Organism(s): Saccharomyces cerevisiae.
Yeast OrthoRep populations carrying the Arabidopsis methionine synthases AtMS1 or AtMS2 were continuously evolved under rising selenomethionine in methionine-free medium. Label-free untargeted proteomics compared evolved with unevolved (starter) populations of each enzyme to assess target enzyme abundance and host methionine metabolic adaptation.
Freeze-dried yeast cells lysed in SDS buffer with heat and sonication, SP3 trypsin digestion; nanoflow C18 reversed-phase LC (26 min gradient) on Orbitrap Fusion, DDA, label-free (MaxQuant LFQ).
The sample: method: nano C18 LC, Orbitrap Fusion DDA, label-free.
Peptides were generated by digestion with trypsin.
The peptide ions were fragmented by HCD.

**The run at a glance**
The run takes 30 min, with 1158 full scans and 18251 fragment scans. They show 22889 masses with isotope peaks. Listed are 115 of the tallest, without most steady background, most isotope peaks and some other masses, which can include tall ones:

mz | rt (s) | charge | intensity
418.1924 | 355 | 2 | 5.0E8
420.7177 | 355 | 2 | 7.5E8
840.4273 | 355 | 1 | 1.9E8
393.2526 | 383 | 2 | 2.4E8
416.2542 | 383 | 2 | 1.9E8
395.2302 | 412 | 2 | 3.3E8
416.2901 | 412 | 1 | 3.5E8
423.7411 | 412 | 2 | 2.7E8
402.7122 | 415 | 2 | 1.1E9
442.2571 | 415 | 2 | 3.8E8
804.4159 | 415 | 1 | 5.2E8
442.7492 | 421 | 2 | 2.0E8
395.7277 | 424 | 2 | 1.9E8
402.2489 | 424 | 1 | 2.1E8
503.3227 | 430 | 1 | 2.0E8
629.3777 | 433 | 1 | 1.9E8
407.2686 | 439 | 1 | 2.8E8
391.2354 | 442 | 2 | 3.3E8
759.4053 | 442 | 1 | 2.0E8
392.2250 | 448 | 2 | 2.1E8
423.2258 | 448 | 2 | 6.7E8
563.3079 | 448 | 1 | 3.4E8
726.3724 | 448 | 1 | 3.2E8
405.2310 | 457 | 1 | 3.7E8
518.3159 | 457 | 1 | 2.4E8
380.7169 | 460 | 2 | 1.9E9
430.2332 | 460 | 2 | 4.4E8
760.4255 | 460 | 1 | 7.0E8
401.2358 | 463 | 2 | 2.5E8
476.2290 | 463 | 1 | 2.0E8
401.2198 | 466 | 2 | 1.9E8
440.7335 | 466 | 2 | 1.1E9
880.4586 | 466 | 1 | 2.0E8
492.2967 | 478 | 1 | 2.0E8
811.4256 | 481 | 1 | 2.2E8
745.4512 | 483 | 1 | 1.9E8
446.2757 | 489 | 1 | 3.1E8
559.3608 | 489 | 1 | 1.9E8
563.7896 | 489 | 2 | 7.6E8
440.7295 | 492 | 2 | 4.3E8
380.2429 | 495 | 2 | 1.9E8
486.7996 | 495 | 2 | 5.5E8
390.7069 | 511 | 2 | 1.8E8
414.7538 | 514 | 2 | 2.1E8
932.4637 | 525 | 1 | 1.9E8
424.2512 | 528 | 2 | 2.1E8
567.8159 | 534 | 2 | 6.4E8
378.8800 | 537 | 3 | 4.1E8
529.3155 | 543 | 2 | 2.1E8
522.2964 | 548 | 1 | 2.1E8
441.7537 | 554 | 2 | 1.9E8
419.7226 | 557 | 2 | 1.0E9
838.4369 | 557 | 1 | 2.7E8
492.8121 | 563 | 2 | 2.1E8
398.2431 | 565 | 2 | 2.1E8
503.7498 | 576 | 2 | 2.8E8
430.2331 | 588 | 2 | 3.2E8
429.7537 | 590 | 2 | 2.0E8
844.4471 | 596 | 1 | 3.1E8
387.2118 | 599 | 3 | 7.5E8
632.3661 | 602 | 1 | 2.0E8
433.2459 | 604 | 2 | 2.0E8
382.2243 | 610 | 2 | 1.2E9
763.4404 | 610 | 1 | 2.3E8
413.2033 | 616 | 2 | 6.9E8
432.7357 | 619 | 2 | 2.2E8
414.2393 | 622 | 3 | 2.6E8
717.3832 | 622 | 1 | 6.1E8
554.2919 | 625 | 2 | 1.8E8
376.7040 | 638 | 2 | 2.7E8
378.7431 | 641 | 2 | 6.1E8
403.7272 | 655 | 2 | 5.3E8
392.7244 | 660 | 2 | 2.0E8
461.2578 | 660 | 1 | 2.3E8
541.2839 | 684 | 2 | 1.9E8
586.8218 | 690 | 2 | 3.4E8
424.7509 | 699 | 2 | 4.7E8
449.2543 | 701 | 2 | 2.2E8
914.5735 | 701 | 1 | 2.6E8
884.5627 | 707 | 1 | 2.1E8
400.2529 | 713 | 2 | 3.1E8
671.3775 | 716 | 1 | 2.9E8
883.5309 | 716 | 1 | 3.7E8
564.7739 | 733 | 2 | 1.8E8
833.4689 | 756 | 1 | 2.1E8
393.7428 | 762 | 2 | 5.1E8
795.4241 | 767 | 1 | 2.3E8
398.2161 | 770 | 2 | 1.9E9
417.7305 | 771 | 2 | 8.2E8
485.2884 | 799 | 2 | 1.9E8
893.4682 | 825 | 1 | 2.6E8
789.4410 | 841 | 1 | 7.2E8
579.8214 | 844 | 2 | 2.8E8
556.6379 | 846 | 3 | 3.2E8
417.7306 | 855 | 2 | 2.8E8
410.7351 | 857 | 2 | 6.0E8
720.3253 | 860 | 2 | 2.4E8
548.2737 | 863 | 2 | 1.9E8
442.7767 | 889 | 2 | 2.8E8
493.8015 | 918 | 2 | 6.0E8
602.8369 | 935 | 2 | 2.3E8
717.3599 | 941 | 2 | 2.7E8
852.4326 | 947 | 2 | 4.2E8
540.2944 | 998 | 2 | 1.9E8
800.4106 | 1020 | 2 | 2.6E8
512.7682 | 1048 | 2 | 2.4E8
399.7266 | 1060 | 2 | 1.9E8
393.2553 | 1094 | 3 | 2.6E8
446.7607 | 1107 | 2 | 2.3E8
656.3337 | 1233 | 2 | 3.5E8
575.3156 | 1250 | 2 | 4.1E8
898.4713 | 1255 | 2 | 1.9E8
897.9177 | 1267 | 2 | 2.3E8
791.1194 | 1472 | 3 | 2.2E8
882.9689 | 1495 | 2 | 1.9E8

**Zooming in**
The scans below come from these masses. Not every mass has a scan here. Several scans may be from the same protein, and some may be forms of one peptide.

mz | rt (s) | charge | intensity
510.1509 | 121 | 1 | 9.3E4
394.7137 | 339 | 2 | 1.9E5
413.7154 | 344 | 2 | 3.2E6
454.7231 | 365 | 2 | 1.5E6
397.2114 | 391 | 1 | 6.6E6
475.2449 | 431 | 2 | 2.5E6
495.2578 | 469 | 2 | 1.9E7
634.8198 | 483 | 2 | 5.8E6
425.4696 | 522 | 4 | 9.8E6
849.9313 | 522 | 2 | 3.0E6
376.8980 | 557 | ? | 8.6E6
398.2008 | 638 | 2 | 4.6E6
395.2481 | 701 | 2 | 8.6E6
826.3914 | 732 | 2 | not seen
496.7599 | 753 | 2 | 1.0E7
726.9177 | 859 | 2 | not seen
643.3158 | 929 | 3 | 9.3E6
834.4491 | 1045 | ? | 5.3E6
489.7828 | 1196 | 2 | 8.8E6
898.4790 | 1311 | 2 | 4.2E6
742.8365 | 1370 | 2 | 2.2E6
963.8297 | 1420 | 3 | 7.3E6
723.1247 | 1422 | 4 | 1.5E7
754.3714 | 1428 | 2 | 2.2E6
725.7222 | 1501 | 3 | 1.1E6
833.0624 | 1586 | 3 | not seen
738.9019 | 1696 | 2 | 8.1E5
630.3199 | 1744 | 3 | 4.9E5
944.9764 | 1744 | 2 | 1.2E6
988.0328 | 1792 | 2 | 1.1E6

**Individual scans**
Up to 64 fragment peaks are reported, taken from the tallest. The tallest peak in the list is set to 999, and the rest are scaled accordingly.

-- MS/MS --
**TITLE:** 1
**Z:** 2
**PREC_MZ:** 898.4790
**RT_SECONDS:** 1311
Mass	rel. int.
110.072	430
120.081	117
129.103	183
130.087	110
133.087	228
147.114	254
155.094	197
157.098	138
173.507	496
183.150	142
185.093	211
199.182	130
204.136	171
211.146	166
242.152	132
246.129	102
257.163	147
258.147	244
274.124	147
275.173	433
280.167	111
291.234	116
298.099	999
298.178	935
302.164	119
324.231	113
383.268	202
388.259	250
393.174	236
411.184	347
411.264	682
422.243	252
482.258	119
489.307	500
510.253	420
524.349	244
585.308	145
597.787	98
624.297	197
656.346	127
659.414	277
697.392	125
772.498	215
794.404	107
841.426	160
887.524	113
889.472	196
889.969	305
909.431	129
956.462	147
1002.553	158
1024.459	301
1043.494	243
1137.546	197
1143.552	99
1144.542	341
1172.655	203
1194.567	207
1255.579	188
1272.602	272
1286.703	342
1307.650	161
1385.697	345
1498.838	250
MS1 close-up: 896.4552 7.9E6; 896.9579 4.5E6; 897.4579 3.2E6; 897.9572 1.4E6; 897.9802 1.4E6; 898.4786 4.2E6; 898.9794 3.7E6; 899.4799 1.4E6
Ranking:
1. HC(cam)LVNGLDDIGITLQK (99%)
Protein: 3-isopropylmalate dehydratase (LEU1, P07264)
Fragment assignments: 110.072: imm(H) | 129.103: y1-H2O | 130.087: y1-NH3 | 147.114: y1 | 242.152: internal LQ | 246.129: internal C(cam)L-CO | 257.163: y2-H2O | 258.147: y2-NH3 | 274.124: internal C(cam)L | 275.173: y2 | 298.099: b2 | 388.259: y3 | 393.174: b3-H2O | 411.184: b3 | 482.258: a4 | 489.307: y4 | 510.253: b4 | 597.787: b11 2+ | 624.297: b5 | 659.414: y6 | 772.498: y7 | 794.404: b7 | 887.524: y8 | 889.472: parent-H2O 2+ | 889.969: parent-NH3 2+ | 909.431: b8 | 1002.553: y9 | 1024.459: b9 | 1137.546: b10 | 1172.655: y11 | 1194.567: b11 | 1286.703: y12 | 1307.650: b12

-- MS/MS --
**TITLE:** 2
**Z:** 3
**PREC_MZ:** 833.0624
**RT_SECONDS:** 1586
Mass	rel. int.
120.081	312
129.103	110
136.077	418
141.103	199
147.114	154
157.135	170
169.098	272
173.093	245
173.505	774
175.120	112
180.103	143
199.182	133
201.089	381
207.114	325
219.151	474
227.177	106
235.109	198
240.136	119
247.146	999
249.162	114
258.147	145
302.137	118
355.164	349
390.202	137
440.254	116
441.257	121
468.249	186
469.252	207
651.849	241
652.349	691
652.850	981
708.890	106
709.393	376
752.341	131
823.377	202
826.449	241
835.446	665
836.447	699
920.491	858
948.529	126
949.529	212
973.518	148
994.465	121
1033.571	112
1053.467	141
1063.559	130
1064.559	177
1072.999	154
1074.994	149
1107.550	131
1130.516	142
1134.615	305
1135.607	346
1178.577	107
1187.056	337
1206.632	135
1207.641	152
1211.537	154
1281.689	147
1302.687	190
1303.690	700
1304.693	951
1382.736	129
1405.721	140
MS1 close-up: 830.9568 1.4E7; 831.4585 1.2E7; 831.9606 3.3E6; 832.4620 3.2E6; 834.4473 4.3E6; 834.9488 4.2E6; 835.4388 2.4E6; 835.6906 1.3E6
Ranking:
1. AYINTNHPNFLSATEAMDDIMK via the M+1 peak (90%)
Protein: Dynamin-related protein DNM1 (DNM1, P54861)
Fragment assignments: 120.081: imm(F) | 129.103: y1-H2O | 136.077: imm(Y) | 147.114: y1 | 207.114: a2 | 235.109: b2 | 752.341: y6 | 823.377: y7 | 1053.467: y9 | 1074.994: y19 2+ | 1211.537: y11

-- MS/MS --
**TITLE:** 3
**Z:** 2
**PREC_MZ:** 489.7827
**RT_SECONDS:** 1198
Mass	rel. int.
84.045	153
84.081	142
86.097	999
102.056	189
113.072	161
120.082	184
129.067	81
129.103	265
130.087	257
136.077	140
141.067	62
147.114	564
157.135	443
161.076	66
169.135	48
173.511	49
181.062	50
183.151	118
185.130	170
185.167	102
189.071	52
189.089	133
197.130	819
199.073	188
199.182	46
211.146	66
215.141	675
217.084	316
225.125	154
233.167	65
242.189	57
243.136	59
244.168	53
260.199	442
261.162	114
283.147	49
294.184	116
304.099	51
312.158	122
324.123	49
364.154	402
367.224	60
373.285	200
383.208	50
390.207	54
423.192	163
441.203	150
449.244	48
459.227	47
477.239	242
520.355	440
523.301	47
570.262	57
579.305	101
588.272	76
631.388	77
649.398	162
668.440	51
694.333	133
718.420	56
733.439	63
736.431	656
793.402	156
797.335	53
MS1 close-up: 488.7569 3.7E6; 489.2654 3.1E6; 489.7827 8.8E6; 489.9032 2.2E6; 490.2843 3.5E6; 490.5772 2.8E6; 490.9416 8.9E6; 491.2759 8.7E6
Ranking:
1. ELSEFLIK (99%)
Protein: NADPH-dependent 1-acyldihydroxyacetone phosphate reductase (AYR1, P40471)
Fragment assignments: 84.045: imm(E-H2O) | 84.081: imm(K-NH3) | 86.097: imm(L/I) | 102.056: a1 | 120.082: imm(F) | 129.103: y1-H2O | 130.087: y1-NH3 | 147.114: y1 | 189.089: internal SE-CO | 199.073: internal SE-H2O | 215.141: a2 | 217.084: internal SE | 225.125: b2-H2O | 233.167: internal FL-CO | 242.189: y2-H2O | 243.136: b2 | 260.199: y2 | 261.162: internal FL | 312.158: b3-H2O | 364.154: internal SEF | 373.285: y3 | 390.207: internal EFL | 441.203: b4-H2O | 477.239: internal LSEF | 520.355: y4 | 588.272: b5-H2O | 631.388: y5-H2O | 649.398: y5 | 718.420: y6-H2O | 736.431: y6

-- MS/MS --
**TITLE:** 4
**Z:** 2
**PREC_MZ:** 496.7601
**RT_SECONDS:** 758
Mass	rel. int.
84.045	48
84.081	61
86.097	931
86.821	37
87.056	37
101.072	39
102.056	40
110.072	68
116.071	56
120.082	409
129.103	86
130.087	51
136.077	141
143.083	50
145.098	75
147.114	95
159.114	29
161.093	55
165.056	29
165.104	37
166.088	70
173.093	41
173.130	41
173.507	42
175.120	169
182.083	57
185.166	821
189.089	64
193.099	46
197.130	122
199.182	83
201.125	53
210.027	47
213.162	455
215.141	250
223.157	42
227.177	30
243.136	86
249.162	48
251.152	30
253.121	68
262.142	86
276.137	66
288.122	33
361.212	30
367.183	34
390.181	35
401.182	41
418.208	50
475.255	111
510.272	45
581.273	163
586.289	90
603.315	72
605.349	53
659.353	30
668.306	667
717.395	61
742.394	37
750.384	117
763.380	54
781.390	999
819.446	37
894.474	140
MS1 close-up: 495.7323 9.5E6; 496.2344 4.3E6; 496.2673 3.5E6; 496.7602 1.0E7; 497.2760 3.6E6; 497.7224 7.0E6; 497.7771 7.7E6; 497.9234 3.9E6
Ranking:
1. ELFQNVDK (99%)
Protein: Phosphatidylinositol transfer protein SFH5 (SFH5, P47008)
Fragment assignments: 84.045: imm(E-H2O) | 84.081: imm(K-NH3) | 86.097: imm(L/I) | 87.056: imm(N) | 101.072: imm(Q) | 102.056: a1 | 120.082: imm(F) | 129.103: y1-H2O | 130.087: y1-NH3 | 147.114: y1 | 215.141: a2 | 243.136: b2 | 262.142: y2 | 361.212: y3 | 367.183: y6-NH3 2+ | 390.181: internal FQN | 475.255: y4 | 586.289: y5-NH3 | 603.315: y5 | 750.384: y6

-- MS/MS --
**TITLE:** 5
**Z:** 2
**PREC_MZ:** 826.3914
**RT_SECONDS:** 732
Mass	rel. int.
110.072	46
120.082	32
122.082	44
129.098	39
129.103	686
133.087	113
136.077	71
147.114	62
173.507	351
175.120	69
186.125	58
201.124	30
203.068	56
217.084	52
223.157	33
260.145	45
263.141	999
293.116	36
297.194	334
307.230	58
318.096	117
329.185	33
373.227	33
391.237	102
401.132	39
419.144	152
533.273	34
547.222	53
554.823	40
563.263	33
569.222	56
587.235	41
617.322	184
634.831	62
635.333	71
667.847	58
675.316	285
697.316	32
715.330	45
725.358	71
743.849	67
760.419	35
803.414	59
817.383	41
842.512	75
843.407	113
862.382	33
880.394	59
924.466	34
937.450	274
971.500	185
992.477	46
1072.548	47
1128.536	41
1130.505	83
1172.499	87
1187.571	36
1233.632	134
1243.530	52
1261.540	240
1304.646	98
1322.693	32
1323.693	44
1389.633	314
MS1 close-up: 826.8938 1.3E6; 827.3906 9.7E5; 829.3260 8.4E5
Ranking:
1. SDDTPAKPSSSGMKPF (99%)
Protein: 3-isopropylmalate dehydratase (LEU1, P07264)
Fragment assignments: 120.082: imm(F) | 203.068: b2 | 217.084: internal DT | 260.145: internal MK | 263.141: y2 | 297.194: internal PAK | 318.096: b3 | 373.227: y3-H2O | 391.237: y3 | 401.132: b4-H2O | 419.144: b4 | 533.273: y10 2+ | 547.222: internal PSSSGM | 569.222: b6-H2O | 587.235: b6 | 617.322: y12 2+ | 667.847: y13 2+ | 697.316: b7-H2O | 715.330: b7 | 725.358: y14 2+ | 743.849: b15 2+ | 817.383: parent-H2O 2+ | 937.450: y9 | 1130.505: b12 | 1233.632: y12 | 1243.530: b13-H2O | 1261.540: b13 | 1389.633: b14

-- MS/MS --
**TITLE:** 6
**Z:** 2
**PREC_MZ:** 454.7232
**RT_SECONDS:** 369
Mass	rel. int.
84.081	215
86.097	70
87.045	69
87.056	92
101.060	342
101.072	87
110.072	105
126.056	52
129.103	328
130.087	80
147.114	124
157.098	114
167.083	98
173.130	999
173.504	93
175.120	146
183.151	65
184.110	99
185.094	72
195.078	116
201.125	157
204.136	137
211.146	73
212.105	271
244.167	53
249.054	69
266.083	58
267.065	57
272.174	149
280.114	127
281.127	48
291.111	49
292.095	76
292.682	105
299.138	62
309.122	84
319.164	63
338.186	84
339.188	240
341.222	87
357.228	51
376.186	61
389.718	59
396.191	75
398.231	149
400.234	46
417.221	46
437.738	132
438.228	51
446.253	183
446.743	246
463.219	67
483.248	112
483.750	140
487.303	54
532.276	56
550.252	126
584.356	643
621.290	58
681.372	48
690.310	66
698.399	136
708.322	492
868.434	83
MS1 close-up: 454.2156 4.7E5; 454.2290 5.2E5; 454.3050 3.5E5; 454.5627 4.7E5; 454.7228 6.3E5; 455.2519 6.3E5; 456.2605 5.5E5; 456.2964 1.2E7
Ranking:
1. TVSTDSGNK (90%)
Protein: Uncharacterized protein IRC10 (IRC10, Q08118)
Fragment assignments: 84.081: imm(K-NH3) | 87.056: imm(N) | 129.103: y1-H2O | 130.087: y1-NH3 | 147.114: y1 | 173.130: a2 | 201.125: b2 | 621.290: y6 | 690.310: y7-H2O | 708.322: y7

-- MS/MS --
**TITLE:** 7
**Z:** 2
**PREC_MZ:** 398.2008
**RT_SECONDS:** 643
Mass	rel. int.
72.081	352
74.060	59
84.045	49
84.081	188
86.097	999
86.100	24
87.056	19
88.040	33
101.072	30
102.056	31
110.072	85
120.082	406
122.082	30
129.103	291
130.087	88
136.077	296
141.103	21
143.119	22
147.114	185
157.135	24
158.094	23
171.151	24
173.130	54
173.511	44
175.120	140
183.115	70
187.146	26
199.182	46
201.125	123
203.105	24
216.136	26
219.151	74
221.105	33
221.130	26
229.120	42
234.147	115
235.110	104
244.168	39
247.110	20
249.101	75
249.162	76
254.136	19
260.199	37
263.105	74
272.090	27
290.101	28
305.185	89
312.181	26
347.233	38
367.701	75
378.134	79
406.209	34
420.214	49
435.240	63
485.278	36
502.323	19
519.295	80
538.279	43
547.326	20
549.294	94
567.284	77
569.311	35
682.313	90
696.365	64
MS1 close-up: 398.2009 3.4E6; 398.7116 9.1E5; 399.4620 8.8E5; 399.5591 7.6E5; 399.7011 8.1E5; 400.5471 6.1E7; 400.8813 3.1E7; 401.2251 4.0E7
Ranking:
1. LDFDASK (99%)
Protein: Mitochondrial dicarboxylate transporter (DIC1, Q06143) (or a close relative)
Fragment assignments: 84.081: imm(K-NH3) | 86.097: imm(L/I) | 88.040: imm(D) | 120.082: imm(F) | 129.103: y1-H2O | 130.087: y1-NH3 | 147.114: y1 | 201.125: a2 | 216.136: y2-H2O | 229.120: b2 | 234.147: y2 | 235.110: internal DF-CO | 263.105: internal DF | 305.185: y3 | 378.134: internal DFD | 420.214: y4 | 567.284: y5 | 682.313: y6

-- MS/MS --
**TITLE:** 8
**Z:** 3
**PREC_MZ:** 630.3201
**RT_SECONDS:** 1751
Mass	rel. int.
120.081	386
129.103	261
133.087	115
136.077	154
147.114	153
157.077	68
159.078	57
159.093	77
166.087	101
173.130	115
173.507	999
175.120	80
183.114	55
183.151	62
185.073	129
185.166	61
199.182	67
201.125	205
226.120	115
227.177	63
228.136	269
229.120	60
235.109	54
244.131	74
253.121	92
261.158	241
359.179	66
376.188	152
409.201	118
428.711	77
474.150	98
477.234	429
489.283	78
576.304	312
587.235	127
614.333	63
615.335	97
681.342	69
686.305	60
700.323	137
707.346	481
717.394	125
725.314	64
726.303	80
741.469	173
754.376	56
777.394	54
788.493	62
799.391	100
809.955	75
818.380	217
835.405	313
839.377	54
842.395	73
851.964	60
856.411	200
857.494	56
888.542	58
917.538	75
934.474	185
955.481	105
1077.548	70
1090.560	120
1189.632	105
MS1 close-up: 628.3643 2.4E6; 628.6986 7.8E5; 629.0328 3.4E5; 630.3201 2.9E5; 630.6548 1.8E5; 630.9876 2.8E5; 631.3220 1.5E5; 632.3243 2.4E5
Ranking:
1. LNEDDLVGVVQMVTDNK (99%)
Protein: Transcription initiation factor TFIID subunit 14 (TAF14, P35189)
Fragment assignments: 129.103: y1-H2O | 147.114: y1 | 173.130: internal VT-CO | 183.114: internal VT-H2O | 201.125: internal VT | 228.136: b2 | 229.120: internal DL | 244.131: y2-NH3 | 261.158: y2 | 359.179: internal VQM | 376.188: y3 | 409.201: y7-H2O 2+ | 474.150: internal NEDD | 477.234: y4 | 576.304: y5 | 587.235: b5 | 700.323: b6 | 707.346: y6 | 799.391: b7 | 818.380: y7-NH3 | 835.405: y7 | 856.411: b8 | 934.474: y8 | 955.481: b9 | 1090.560: y10 | 1189.632: y11

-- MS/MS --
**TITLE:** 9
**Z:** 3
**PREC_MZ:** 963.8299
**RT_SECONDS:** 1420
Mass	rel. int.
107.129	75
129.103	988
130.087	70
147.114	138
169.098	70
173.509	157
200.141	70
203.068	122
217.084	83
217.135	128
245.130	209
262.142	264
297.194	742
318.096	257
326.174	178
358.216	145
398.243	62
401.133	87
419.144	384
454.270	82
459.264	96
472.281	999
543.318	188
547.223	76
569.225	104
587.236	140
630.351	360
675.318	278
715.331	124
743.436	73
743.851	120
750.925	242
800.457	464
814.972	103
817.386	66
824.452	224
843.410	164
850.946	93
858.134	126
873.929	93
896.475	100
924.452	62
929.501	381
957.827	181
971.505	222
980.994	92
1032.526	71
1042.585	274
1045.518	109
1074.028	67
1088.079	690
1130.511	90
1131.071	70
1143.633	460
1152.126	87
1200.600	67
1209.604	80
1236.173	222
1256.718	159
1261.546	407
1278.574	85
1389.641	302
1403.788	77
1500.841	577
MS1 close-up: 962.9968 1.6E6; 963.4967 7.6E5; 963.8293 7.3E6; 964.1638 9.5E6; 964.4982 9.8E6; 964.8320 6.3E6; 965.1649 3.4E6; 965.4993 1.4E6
Relative to scan 5, this peptide measures about 1237.70 Da heavier. Recurring here: that scan's b3, b4, b6, b7, b12, b13, b14 and b15 2+. Moved by the same mass, divided by the ion's charge: scan 5's y2 to 1500.841 (y14 here), y10 2+ to 1152.126 (y22 2+ here), y12 2+ to 1236.173 (y24 2+ here).
Ranking:
1. SDDTPAKPSSSGMKPFLTLEGISAPLDK (99%)
Protein: 3-isopropylmalate dehydratase (LEU1, P07264)
Fragment assignments: 129.103: y1-H2O | 130.087: y1-NH3 | 147.114: y1 | 169.098: internal PA | 200.141: internal AK | 203.068: b2 | 217.084: internal DT | 217.135: internal PF-CO | 245.130: internal PF | 262.142: y2 | 297.194: internal PAK | 318.096: b3 | 326.174: internal PLD | 358.216: internal PFL | 398.243: internal TPAK | 401.133: b4-H2O | 419.144: b4 | 454.270: y4-H2O | 459.264: internal PFLT | 472.281: y4 | 543.318: y5 | 547.223: internal PSSSGM | 569.225: b6-H2O | 587.236: b6 | 630.351: y6 | 715.331: b7 | 743.436: y7 | 743.851: b15 2+ | 750.925: y14 2+ | 800.457: y8 | 814.972: y15 2+ | 817.386: b16 2+ | 858.134: y25 3+ | 873.929: b17 2+ | 896.475: y26 3+ | 924.452: b18 2+ | 929.501: y9 | 957.827: parent-H2O 3+ | 980.994: b19 2+ | 1042.585: y10 | 1045.518: b20 2+ | 1074.028: b21 2+ | 1088.079: y21 2+ | 1130.511: b12 | 1143.633: y11 | 1152.126: y22 2+ | 1200.600: b24-H2O 2+ | 1209.604: b24 2+ | 1236.173: y24 2+ | 1256.718: y12 | 1261.546: b13 | 1389.641: b14 | 1403.788: y13 | 1500.841: y14

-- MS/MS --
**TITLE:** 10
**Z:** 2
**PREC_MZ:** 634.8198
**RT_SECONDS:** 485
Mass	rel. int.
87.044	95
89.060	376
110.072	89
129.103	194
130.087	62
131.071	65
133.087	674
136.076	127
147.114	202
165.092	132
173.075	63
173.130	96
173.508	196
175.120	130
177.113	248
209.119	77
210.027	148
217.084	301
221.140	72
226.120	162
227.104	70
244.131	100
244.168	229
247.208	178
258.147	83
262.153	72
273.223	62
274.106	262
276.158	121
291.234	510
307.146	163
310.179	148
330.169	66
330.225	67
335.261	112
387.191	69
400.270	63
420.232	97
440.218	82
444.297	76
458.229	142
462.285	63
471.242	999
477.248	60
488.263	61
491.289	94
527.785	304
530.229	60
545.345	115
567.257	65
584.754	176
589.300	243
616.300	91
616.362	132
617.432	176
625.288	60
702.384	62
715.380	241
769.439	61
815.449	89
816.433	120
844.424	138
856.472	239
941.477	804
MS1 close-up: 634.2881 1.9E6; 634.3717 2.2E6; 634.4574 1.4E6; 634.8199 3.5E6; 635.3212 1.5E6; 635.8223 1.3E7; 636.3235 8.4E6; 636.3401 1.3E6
Ranking:
1. TVDHNIPTESR (90%)
Protein: 3-isopropylmalate dehydratase (LEU1, P07264)
Fragment assignments: 110.072: imm(H) | 173.130: a2 | 175.120: y1 | 262.153: y2 | 477.248: y8 2+ | 567.257: b5 | 589.300: y5 | 702.384: y6 | 816.433: y7

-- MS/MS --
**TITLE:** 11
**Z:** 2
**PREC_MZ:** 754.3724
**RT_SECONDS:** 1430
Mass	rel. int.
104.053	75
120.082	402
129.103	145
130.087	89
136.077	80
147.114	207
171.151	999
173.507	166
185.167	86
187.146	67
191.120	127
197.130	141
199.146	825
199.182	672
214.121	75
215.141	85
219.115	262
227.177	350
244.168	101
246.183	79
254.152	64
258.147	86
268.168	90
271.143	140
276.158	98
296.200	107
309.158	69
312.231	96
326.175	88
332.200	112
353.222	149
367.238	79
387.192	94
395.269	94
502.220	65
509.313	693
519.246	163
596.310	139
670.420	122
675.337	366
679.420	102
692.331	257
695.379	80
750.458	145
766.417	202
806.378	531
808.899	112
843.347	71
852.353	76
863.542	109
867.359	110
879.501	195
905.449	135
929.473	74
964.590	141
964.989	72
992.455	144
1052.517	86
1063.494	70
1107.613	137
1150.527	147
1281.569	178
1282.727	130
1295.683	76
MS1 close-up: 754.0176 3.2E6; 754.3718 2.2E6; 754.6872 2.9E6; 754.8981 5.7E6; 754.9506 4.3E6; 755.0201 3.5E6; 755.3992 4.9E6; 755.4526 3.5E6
Ranking:
1. IIMSAWNPADFDK (99%)
Protein: Thymidylate synthase (CDC21, P06785)
Fragment assignments: 104.053: imm(M) | 120.082: imm(F) | 129.103: y1-H2O | 130.087: y1-NH3 | 147.114: y1 | 199.182: a2 | 227.177: b2 | 692.331: y6 | 806.378: y7 | 992.455: y8 | 1063.494: y9 | 1150.527: y10 | 1281.569: y11

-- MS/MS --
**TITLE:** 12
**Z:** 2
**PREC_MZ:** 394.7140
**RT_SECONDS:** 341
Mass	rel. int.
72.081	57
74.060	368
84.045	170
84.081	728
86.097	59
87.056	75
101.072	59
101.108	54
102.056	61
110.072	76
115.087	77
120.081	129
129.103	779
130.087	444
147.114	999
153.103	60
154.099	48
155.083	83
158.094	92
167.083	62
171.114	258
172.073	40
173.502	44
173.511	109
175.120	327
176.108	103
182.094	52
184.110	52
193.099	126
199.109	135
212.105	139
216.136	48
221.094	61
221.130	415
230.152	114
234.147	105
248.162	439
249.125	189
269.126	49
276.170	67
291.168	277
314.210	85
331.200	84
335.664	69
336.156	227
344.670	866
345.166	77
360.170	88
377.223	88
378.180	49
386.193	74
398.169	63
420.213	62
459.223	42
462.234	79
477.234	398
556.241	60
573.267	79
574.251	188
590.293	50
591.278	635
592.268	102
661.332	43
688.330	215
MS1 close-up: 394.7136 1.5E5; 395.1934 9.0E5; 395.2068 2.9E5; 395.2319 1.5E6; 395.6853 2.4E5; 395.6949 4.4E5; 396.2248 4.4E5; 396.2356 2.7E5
Ranking:
1. KAEEPSK (40%)
Protein: Enhancer of translation termination 1 (ETT1, Q08421), if the peptide is right
Fragment assignments: 84.045: imm(E-H2O) | 84.081: imm(K-NH3) | 101.108: a1 | 102.056: imm(E) | 129.103: y1-H2O | 130.087: y1-NH3 | 147.114: y1 | 216.136: y2-H2O | 234.147: y2 | 331.200: y3 | 386.193: parent-NH3 2+

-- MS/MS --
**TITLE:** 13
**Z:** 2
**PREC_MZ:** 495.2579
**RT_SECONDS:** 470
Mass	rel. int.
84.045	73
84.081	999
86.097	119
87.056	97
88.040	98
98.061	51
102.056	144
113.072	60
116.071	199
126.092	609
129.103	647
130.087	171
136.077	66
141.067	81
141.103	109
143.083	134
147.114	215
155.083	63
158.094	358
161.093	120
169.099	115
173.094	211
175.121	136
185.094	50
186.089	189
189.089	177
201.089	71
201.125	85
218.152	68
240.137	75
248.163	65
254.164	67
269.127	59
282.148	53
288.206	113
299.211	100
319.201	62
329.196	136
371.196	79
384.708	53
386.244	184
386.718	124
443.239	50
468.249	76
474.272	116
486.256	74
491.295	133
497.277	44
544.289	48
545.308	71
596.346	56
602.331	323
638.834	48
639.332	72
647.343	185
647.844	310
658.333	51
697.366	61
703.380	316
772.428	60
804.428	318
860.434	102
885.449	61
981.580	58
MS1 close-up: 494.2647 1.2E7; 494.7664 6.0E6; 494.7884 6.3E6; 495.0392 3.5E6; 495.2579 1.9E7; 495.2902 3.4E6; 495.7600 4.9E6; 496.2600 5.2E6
Ranking:
1. NATTGAGELR (99%)
Protein: Clathrin heavy chain (CHC1, P22137)
Fragment assignments: 84.045: imm(E-H2O) | 86.097: imm(L/I) | 87.056: a1 | 102.056: imm(E) | 158.094: a2 | 175.121: y1 | 186.089: b2 | 269.127: b3-H2O | 288.206: y2 | 371.196: internal AGEL | 474.272: y4 | 486.256: parent-H2O 2+ | 545.308: y5 | 602.331: y6 | 703.380: y7 | 804.428: y8

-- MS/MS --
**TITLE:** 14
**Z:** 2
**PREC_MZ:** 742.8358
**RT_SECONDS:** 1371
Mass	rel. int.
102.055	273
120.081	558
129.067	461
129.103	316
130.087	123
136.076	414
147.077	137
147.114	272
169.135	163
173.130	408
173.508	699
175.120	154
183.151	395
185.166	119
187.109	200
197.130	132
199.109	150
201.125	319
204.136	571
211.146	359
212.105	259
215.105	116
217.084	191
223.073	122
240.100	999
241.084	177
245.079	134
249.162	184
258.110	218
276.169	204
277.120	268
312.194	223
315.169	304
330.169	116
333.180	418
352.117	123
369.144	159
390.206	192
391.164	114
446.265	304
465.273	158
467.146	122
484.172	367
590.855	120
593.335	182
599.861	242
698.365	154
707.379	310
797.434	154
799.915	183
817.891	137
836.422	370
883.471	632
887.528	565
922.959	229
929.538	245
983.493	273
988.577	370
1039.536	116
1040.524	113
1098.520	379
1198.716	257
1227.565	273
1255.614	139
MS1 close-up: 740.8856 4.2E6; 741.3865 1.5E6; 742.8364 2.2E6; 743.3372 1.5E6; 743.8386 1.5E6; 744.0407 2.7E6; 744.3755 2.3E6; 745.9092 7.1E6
Ranking:
1. EQEDFENFLEGK (99%)
Protein: Uncharacterized protein MRP8 (MRP8, P35719)
Fragment assignments: 102.055: a1 | 120.081: imm(F) | 129.103: y1-H2O | 130.087: y1-NH3 | 147.114: y1 | 187.109: y2-NH3 | 204.136: y2 | 240.100: b2-H2O | 241.084: b2-NH3 | 258.110: b2 | 315.169: y3-H2O | 333.180: y3 | 369.144: b3-H2O | 390.206: internal FLE | 391.164: internal FEN | 446.265: y4 | 484.172: b4-H2O | 593.335: y5 | 707.379: y6 | 836.422: y7 | 983.493: y8 | 1098.520: y9 | 1227.565: y10

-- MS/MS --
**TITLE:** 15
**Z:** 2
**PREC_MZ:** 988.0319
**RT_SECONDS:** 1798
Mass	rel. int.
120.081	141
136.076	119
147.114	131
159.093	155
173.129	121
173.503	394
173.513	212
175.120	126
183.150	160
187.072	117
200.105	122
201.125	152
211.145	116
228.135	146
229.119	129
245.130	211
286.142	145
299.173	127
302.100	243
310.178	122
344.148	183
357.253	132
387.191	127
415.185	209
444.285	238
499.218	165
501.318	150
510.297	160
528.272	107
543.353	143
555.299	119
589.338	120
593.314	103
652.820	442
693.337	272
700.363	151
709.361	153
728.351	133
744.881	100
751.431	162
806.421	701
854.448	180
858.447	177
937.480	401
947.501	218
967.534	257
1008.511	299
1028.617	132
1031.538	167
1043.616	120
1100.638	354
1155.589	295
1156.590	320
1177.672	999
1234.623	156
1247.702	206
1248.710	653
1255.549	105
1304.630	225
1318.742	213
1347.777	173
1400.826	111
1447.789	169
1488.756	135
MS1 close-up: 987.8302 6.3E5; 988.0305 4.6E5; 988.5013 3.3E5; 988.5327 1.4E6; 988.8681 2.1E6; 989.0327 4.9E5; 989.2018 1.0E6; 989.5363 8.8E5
Ranking:
1. N(deam)GELLEAFGSGTAAIVSPIK (98%)
Protein: Branched-chain-amino-acid aminotransferase, cytosolic (BAT2, P47176)
Fragment assignments: 120.081: imm(F) | 147.114: y1 | 302.100: b3 | 357.253: y3 | 387.191: a4 | 415.185: b4 | 444.285: y4 | 528.272: b5 | 543.353: y5 | 728.351: b7 | 1043.616: y11 | 1100.638: y12 | 1247.702: y13 | 1318.742: y14 | 1447.789: y15

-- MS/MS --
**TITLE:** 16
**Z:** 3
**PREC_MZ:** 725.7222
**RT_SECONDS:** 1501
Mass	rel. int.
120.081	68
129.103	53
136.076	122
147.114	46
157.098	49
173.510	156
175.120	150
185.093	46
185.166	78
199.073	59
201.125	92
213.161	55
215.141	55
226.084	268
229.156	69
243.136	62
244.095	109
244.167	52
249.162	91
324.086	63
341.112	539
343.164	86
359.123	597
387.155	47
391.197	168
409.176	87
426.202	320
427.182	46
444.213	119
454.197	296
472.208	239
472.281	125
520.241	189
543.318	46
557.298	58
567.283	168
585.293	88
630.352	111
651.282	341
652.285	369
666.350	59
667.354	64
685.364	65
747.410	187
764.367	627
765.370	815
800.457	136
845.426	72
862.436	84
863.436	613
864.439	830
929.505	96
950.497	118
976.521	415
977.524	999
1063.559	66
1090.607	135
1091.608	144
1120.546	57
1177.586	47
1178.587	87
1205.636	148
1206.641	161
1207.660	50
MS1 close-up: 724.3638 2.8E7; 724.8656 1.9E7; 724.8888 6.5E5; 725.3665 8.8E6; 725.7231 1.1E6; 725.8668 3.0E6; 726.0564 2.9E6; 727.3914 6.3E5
Relative to scan 9, this peptide measures about 714.32 Da lighter. Shared peaks include that scan's y1, y4, y5, y6, y8 and y9.
Ranking:
1. PSSSGMKPFLTLEGISAPLDK (90%)
Protein: 3-isopropylmalate dehydratase (LEU1, P07264)
Fragment assignments: 120.081: imm(F) | 129.103: y1-H2O | 147.114: y1 | 157.098: a2 | 185.093: b2 | 472.281: y4 | 543.318: y5 | 630.352: y6 | 800.457: y8 | 929.505: y9

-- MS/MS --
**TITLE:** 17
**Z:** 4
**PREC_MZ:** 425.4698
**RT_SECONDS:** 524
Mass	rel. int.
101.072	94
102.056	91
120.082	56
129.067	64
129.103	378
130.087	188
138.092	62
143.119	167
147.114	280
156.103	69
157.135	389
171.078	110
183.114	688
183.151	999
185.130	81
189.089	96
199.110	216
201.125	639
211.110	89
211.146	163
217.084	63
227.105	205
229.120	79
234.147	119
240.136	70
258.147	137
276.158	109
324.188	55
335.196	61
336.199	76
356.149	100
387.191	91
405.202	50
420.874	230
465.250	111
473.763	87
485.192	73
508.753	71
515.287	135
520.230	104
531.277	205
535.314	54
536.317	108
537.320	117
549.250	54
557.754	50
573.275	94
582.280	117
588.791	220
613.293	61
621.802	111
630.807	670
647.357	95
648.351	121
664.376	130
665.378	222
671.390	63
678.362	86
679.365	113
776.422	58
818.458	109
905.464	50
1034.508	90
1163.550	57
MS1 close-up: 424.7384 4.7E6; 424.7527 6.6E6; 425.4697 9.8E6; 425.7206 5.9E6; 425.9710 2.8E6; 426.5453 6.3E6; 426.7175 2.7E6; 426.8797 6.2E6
Ranking:
1. EVPIPEEEKKDEEK (99%)
Protein: ATP-dependent molecular chaperone HSC82 (HSC82, P15108) (or a close relative)
Fragment assignments: 102.056: a1 | 129.103: y1-H2O | 130.087: y1-NH3 | 147.114: y1 | 201.125: a2 | 211.110: b2-H2O | 229.120: b2 | 258.147: y2-H2O | 276.158: y2 | 356.149: internal PEE | 387.191: y3-H2O | 405.202: y3 | 420.874: y10 3+ | 485.192: internal PEEE | 508.753: y8-H2O 2+ | 515.287: internal EEKK | 520.230: y4 | 536.317: b5 | 573.275: y9-H2O 2+ | 582.280: y9 2+ | 621.802: y10-H2O 2+ | 630.807: y10 2+ | 776.422: y6 | 905.464: y7 | 1034.508: y8 | 1163.550: y9

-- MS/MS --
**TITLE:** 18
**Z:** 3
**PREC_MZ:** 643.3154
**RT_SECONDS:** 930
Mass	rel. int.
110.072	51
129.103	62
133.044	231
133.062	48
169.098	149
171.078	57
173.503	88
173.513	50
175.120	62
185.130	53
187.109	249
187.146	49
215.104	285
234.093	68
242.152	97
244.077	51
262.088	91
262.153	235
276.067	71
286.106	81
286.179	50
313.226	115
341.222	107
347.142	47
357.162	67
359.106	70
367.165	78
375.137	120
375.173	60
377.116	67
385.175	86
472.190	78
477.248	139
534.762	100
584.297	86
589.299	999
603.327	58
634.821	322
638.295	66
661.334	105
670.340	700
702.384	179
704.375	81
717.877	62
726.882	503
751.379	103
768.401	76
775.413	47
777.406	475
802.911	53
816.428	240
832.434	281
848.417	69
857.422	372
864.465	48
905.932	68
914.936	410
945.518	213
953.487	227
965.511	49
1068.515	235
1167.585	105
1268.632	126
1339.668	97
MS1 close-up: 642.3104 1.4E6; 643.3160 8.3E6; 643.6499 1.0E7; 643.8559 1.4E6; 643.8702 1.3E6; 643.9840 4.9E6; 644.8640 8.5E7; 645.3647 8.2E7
Relative to scan 10, the neutral mass is about 659.30 Da heavier. Shared peaks include scan 10's y1, y2, y5, y6, y7 and y8 2+.
Ranking:
1. VDC(cam)TLATVDHNIPTESR (99%)
Protein: 3-isopropylmalate dehydratase (LEU1, P07264)
Fragment assignments: 110.072: imm(H) | 133.044: imm(C(cam)) | 175.120: y1 | 185.130: internal LA | 187.109: a2 | 215.104: b2 | 234.093: internal C(cam)T-CO | 244.077: internal C(cam)T-H2O | 262.088: internal C(cam)T | 262.153: y2 | 276.067: internal DC(cam) | 286.179: internal TLA | 347.142: a3 | 357.162: internal C(cam)TL-H2O | 359.106: internal DC(cam)T-H2O | 375.137: b3 | 375.173: internal C(cam)TL | 377.116: internal DC(cam)T | 477.248: y8 2+ | 534.762: y9 2+ | 584.297: y10 2+ | 589.299: y5 | 634.821: y11 2+ | 661.334: y12-H2O 2+ | 670.340: y12 2+ | 702.384: y6 | 717.877: y13-H2O 2+ | 726.882: y13 2+ | 768.401: y14-H2O 2+ | 777.406: y14 2+ | 816.428: y7 | 848.417: y15-H2O 2+ | 857.422: y15 2+ | 905.932: y16-H2O 2+ | 914.936: y16 2+ | 953.487: y8 | 1068.515: y9 | 1167.585: y10 | 1268.632: y11 | 1339.668: y12

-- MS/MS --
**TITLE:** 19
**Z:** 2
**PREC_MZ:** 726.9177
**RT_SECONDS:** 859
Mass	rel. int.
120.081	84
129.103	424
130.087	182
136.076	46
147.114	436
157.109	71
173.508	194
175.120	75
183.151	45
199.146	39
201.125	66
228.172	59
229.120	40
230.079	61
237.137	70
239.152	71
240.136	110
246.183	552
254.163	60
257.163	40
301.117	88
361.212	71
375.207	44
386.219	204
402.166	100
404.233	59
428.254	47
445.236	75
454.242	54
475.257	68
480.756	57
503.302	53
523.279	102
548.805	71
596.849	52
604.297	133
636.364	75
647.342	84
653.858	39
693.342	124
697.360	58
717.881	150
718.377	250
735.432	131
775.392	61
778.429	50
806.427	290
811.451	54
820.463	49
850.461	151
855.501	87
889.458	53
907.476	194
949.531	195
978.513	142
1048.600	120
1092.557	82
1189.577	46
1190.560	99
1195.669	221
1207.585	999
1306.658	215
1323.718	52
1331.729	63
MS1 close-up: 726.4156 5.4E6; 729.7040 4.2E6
Ranking: unidentified

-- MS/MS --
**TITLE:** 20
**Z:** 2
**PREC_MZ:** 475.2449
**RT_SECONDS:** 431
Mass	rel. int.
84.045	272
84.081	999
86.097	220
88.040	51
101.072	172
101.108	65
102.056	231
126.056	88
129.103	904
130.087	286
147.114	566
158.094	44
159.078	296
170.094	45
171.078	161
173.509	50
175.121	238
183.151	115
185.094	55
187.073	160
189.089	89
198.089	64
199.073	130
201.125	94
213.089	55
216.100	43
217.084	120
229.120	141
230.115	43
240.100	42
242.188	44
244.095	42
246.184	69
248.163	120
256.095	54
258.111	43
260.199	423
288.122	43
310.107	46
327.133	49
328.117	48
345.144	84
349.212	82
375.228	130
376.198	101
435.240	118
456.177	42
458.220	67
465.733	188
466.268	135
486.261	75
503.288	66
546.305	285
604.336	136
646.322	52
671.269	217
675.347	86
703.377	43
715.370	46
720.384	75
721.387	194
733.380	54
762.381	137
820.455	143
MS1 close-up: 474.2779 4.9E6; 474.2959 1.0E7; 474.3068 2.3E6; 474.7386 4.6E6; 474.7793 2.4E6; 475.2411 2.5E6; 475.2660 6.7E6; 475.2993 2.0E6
Ranking:
1. QSETQDLK via the M+1 peak (90%)
Protein: Constitutive acid phosphatase (PHO3, P24031)
Fragment assignments: 84.045: imm(E-H2O) | 84.081: imm(K-NH3) | 86.097: imm(L/I) | 88.040: imm(D) | 101.072: a1 | 101.108: imm(K) | 102.056: imm(E) | 129.103: y1-H2O | 130.087: y1-NH3 | 147.114: y1 | 198.089: b2-H2O | 199.073: b2-NH3 | 216.100: b2 | 242.188: y2-H2O | 260.199: y2 | 327.133: b3-H2O | 328.117: b3-NH3 | 345.144: b3 | 375.228: y3 | 465.733: parent-H2O 2+ | 486.261: y4-NH3 | 503.288: y4 | 604.336: y5 | 671.269: b6-H2O | 715.370: y6-H2O | 733.380: y6

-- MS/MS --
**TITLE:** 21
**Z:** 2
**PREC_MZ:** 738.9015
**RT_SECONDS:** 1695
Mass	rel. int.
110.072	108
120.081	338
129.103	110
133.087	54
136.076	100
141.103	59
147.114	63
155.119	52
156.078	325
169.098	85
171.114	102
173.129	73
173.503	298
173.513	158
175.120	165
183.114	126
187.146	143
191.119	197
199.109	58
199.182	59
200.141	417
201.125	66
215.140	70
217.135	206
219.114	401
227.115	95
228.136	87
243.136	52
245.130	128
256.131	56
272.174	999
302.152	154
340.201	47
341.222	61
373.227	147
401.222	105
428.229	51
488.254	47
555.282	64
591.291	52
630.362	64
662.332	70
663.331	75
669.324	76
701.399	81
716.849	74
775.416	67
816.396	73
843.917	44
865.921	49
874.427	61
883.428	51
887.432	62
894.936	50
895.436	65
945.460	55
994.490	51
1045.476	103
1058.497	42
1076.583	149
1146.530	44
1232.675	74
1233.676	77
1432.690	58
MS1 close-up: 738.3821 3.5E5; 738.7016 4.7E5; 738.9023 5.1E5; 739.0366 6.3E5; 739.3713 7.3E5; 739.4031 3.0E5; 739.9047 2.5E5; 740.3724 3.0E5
Ranking:
1. PFGVSTLIAGFDPR (99%)
Protein: Proteasome subunit alpha type-4 (PRE6, P40303)
Fragment assignments: 120.081: imm(F) | 175.120: y1 | 217.135: a2 | 245.130: b2 | 272.174: y2 | 302.152: b3 | 373.227: a4 | 401.222: b4 | 488.254: b5 | 591.291: y5 | 662.332: y6 | 775.416: y7 | 1076.583: y10 | 1232.675: y12 | 1233.676: y12 13C

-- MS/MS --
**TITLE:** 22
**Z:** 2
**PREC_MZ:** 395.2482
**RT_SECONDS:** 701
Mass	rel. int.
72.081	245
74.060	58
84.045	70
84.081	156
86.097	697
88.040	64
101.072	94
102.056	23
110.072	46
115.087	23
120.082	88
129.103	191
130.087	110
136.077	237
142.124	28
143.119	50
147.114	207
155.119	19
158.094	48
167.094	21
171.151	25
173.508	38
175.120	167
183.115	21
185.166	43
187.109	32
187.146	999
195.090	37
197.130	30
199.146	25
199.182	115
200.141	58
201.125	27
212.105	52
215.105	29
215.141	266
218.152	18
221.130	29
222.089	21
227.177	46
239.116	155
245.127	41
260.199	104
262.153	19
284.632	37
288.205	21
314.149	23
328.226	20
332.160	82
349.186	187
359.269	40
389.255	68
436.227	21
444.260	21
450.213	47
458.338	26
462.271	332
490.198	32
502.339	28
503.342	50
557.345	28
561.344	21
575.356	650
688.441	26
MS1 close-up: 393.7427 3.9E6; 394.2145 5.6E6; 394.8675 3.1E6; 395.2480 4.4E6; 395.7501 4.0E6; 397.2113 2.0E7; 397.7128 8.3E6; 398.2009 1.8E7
Ranking:
1. TLLISSR (99%)
Protein: Ribosome biogenesis protein BRX1 (BRX1, Q08235)
Fragment assignments: 74.060: a1 | 86.097: imm(L/I) | 158.094: y1-NH3 | 175.120: y1 | 183.115: internal IS-H2O | 187.146: a2 | 197.130: b2-H2O | 199.182: internal LL-CO | 201.125: internal IS | 215.141: b2 | 227.177: internal LL | 245.127: y2-NH3 | 262.153: y2 | 328.226: b3 | 332.160: y3-NH3 | 349.186: y3 | 444.260: y4-H2O | 462.271: y4 | 557.345: y5-H2O | 575.356: y5 | 688.441: y6

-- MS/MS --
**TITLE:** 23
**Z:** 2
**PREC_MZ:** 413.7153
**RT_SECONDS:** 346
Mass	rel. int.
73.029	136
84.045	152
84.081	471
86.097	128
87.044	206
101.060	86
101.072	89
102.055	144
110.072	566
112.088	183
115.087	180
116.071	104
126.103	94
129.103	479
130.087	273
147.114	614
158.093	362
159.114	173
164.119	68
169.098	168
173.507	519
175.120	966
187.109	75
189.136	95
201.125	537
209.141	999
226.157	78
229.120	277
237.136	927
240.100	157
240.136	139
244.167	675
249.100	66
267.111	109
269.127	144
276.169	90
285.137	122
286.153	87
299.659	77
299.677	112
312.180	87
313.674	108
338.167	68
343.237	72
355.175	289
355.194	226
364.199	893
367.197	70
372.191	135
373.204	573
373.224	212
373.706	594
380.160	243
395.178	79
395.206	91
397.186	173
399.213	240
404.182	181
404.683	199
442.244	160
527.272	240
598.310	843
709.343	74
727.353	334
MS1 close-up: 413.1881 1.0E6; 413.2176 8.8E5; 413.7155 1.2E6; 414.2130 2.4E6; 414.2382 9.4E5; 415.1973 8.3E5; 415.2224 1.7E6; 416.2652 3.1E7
Ranking:
1. VEAQSHR (99%)
Protein: Proteasome subunit alpha type-4 (PRE6, P40303)
Fragment assignments: 84.045: imm(E-H2O) | 101.072: imm(Q) | 102.055: imm(E) | 110.072: imm(H) | 112.088: imm(R-NH3) | 158.093: y1-NH3 | 175.120: y1 | 201.125: a2 | 229.120: b2 | 299.659: y5 2+ | 312.180: y2 | 355.175: y6-H2O 2+ | 399.213: y3 | 527.272: y4 | 598.310: y5 | 709.343: y6-H2O | 727.353: y6

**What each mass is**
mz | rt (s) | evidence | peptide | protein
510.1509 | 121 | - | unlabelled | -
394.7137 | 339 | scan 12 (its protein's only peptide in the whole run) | KAEEPSK (only a guess) | ETT1, if the peptide is right (rests on one peptide)
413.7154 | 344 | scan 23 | VEAQSHR | PRE6
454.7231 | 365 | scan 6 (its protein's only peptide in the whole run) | TVSTDSGNK | IRC10 (rests on one peptide)
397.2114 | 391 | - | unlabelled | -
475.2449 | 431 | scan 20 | QSETQDLK via the M+1 peak | PHO3
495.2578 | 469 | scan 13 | NATTGAGELR | CHC1
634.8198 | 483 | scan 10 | TVDHNIPTESR | LEU1
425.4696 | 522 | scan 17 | EVPIPEEEKKDEEK | HSC82 (or a close relative)
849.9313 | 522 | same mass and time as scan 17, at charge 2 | EVPIPEEEKKDEEK | HSC82 (or a close relative)
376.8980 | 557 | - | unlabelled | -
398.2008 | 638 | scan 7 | LDFDASK | DIC1 (or a close relative)
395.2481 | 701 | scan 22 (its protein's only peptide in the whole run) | TLLISSR | BRX1 (rests on one peptide)
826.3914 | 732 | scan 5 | SDDTPAKPSSSGMKPF | LEU1
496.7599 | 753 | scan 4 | ELFQNVDK | SFH5
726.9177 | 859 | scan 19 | unlabelled | -
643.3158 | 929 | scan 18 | VDC(cam)TLATVDHNIPTESR | LEU1
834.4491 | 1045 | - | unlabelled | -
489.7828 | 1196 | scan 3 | ELSEFLIK | AYR1
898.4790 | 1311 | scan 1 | HC(cam)LVNGLDDIGITLQK | LEU1
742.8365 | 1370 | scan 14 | EQEDFENFLEGK | MRP8
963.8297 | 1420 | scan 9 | SDDTPAKPSSSGMKPFLTLEGISAPLDK | LEU1
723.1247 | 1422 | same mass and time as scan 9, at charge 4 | SDDTPAKPSSSGMKPFLTLEGISAPLDK | LEU1
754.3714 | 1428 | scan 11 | IIMSAWNPADFDK | CDC21
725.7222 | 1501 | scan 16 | PSSSGMKPFLTLEGISAPLDK | LEU1
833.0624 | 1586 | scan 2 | AYINTNHPNFLSATEAMDDIMK via the M+1 peak | DNM1
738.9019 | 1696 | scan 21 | PFGVSTLIAGFDPR | PRE6
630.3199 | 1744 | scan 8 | LNEDDLVGVVQMVTDNK | TAF14
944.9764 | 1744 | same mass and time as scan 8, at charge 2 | LNEDDLVGVVQMVTDNK | TAF14
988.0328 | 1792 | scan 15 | N(deam)GELLEAFGSGTAAIVSPIK | BAT2

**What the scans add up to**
- Scans 1, 5, 9, 10, 16 and 18: 6 peptides of 3-isopropylmalate dehydratase (LEU1, P07264). These scans cover residues 61-77, 533-560 and 717-732 of its 779 residues.
- Scans 21 and 23: 2 peptides of Proteasome subunit alpha type-4 (PRE6, P40303). These scans cover residues 91-97 and 128-141 of its 254 residues.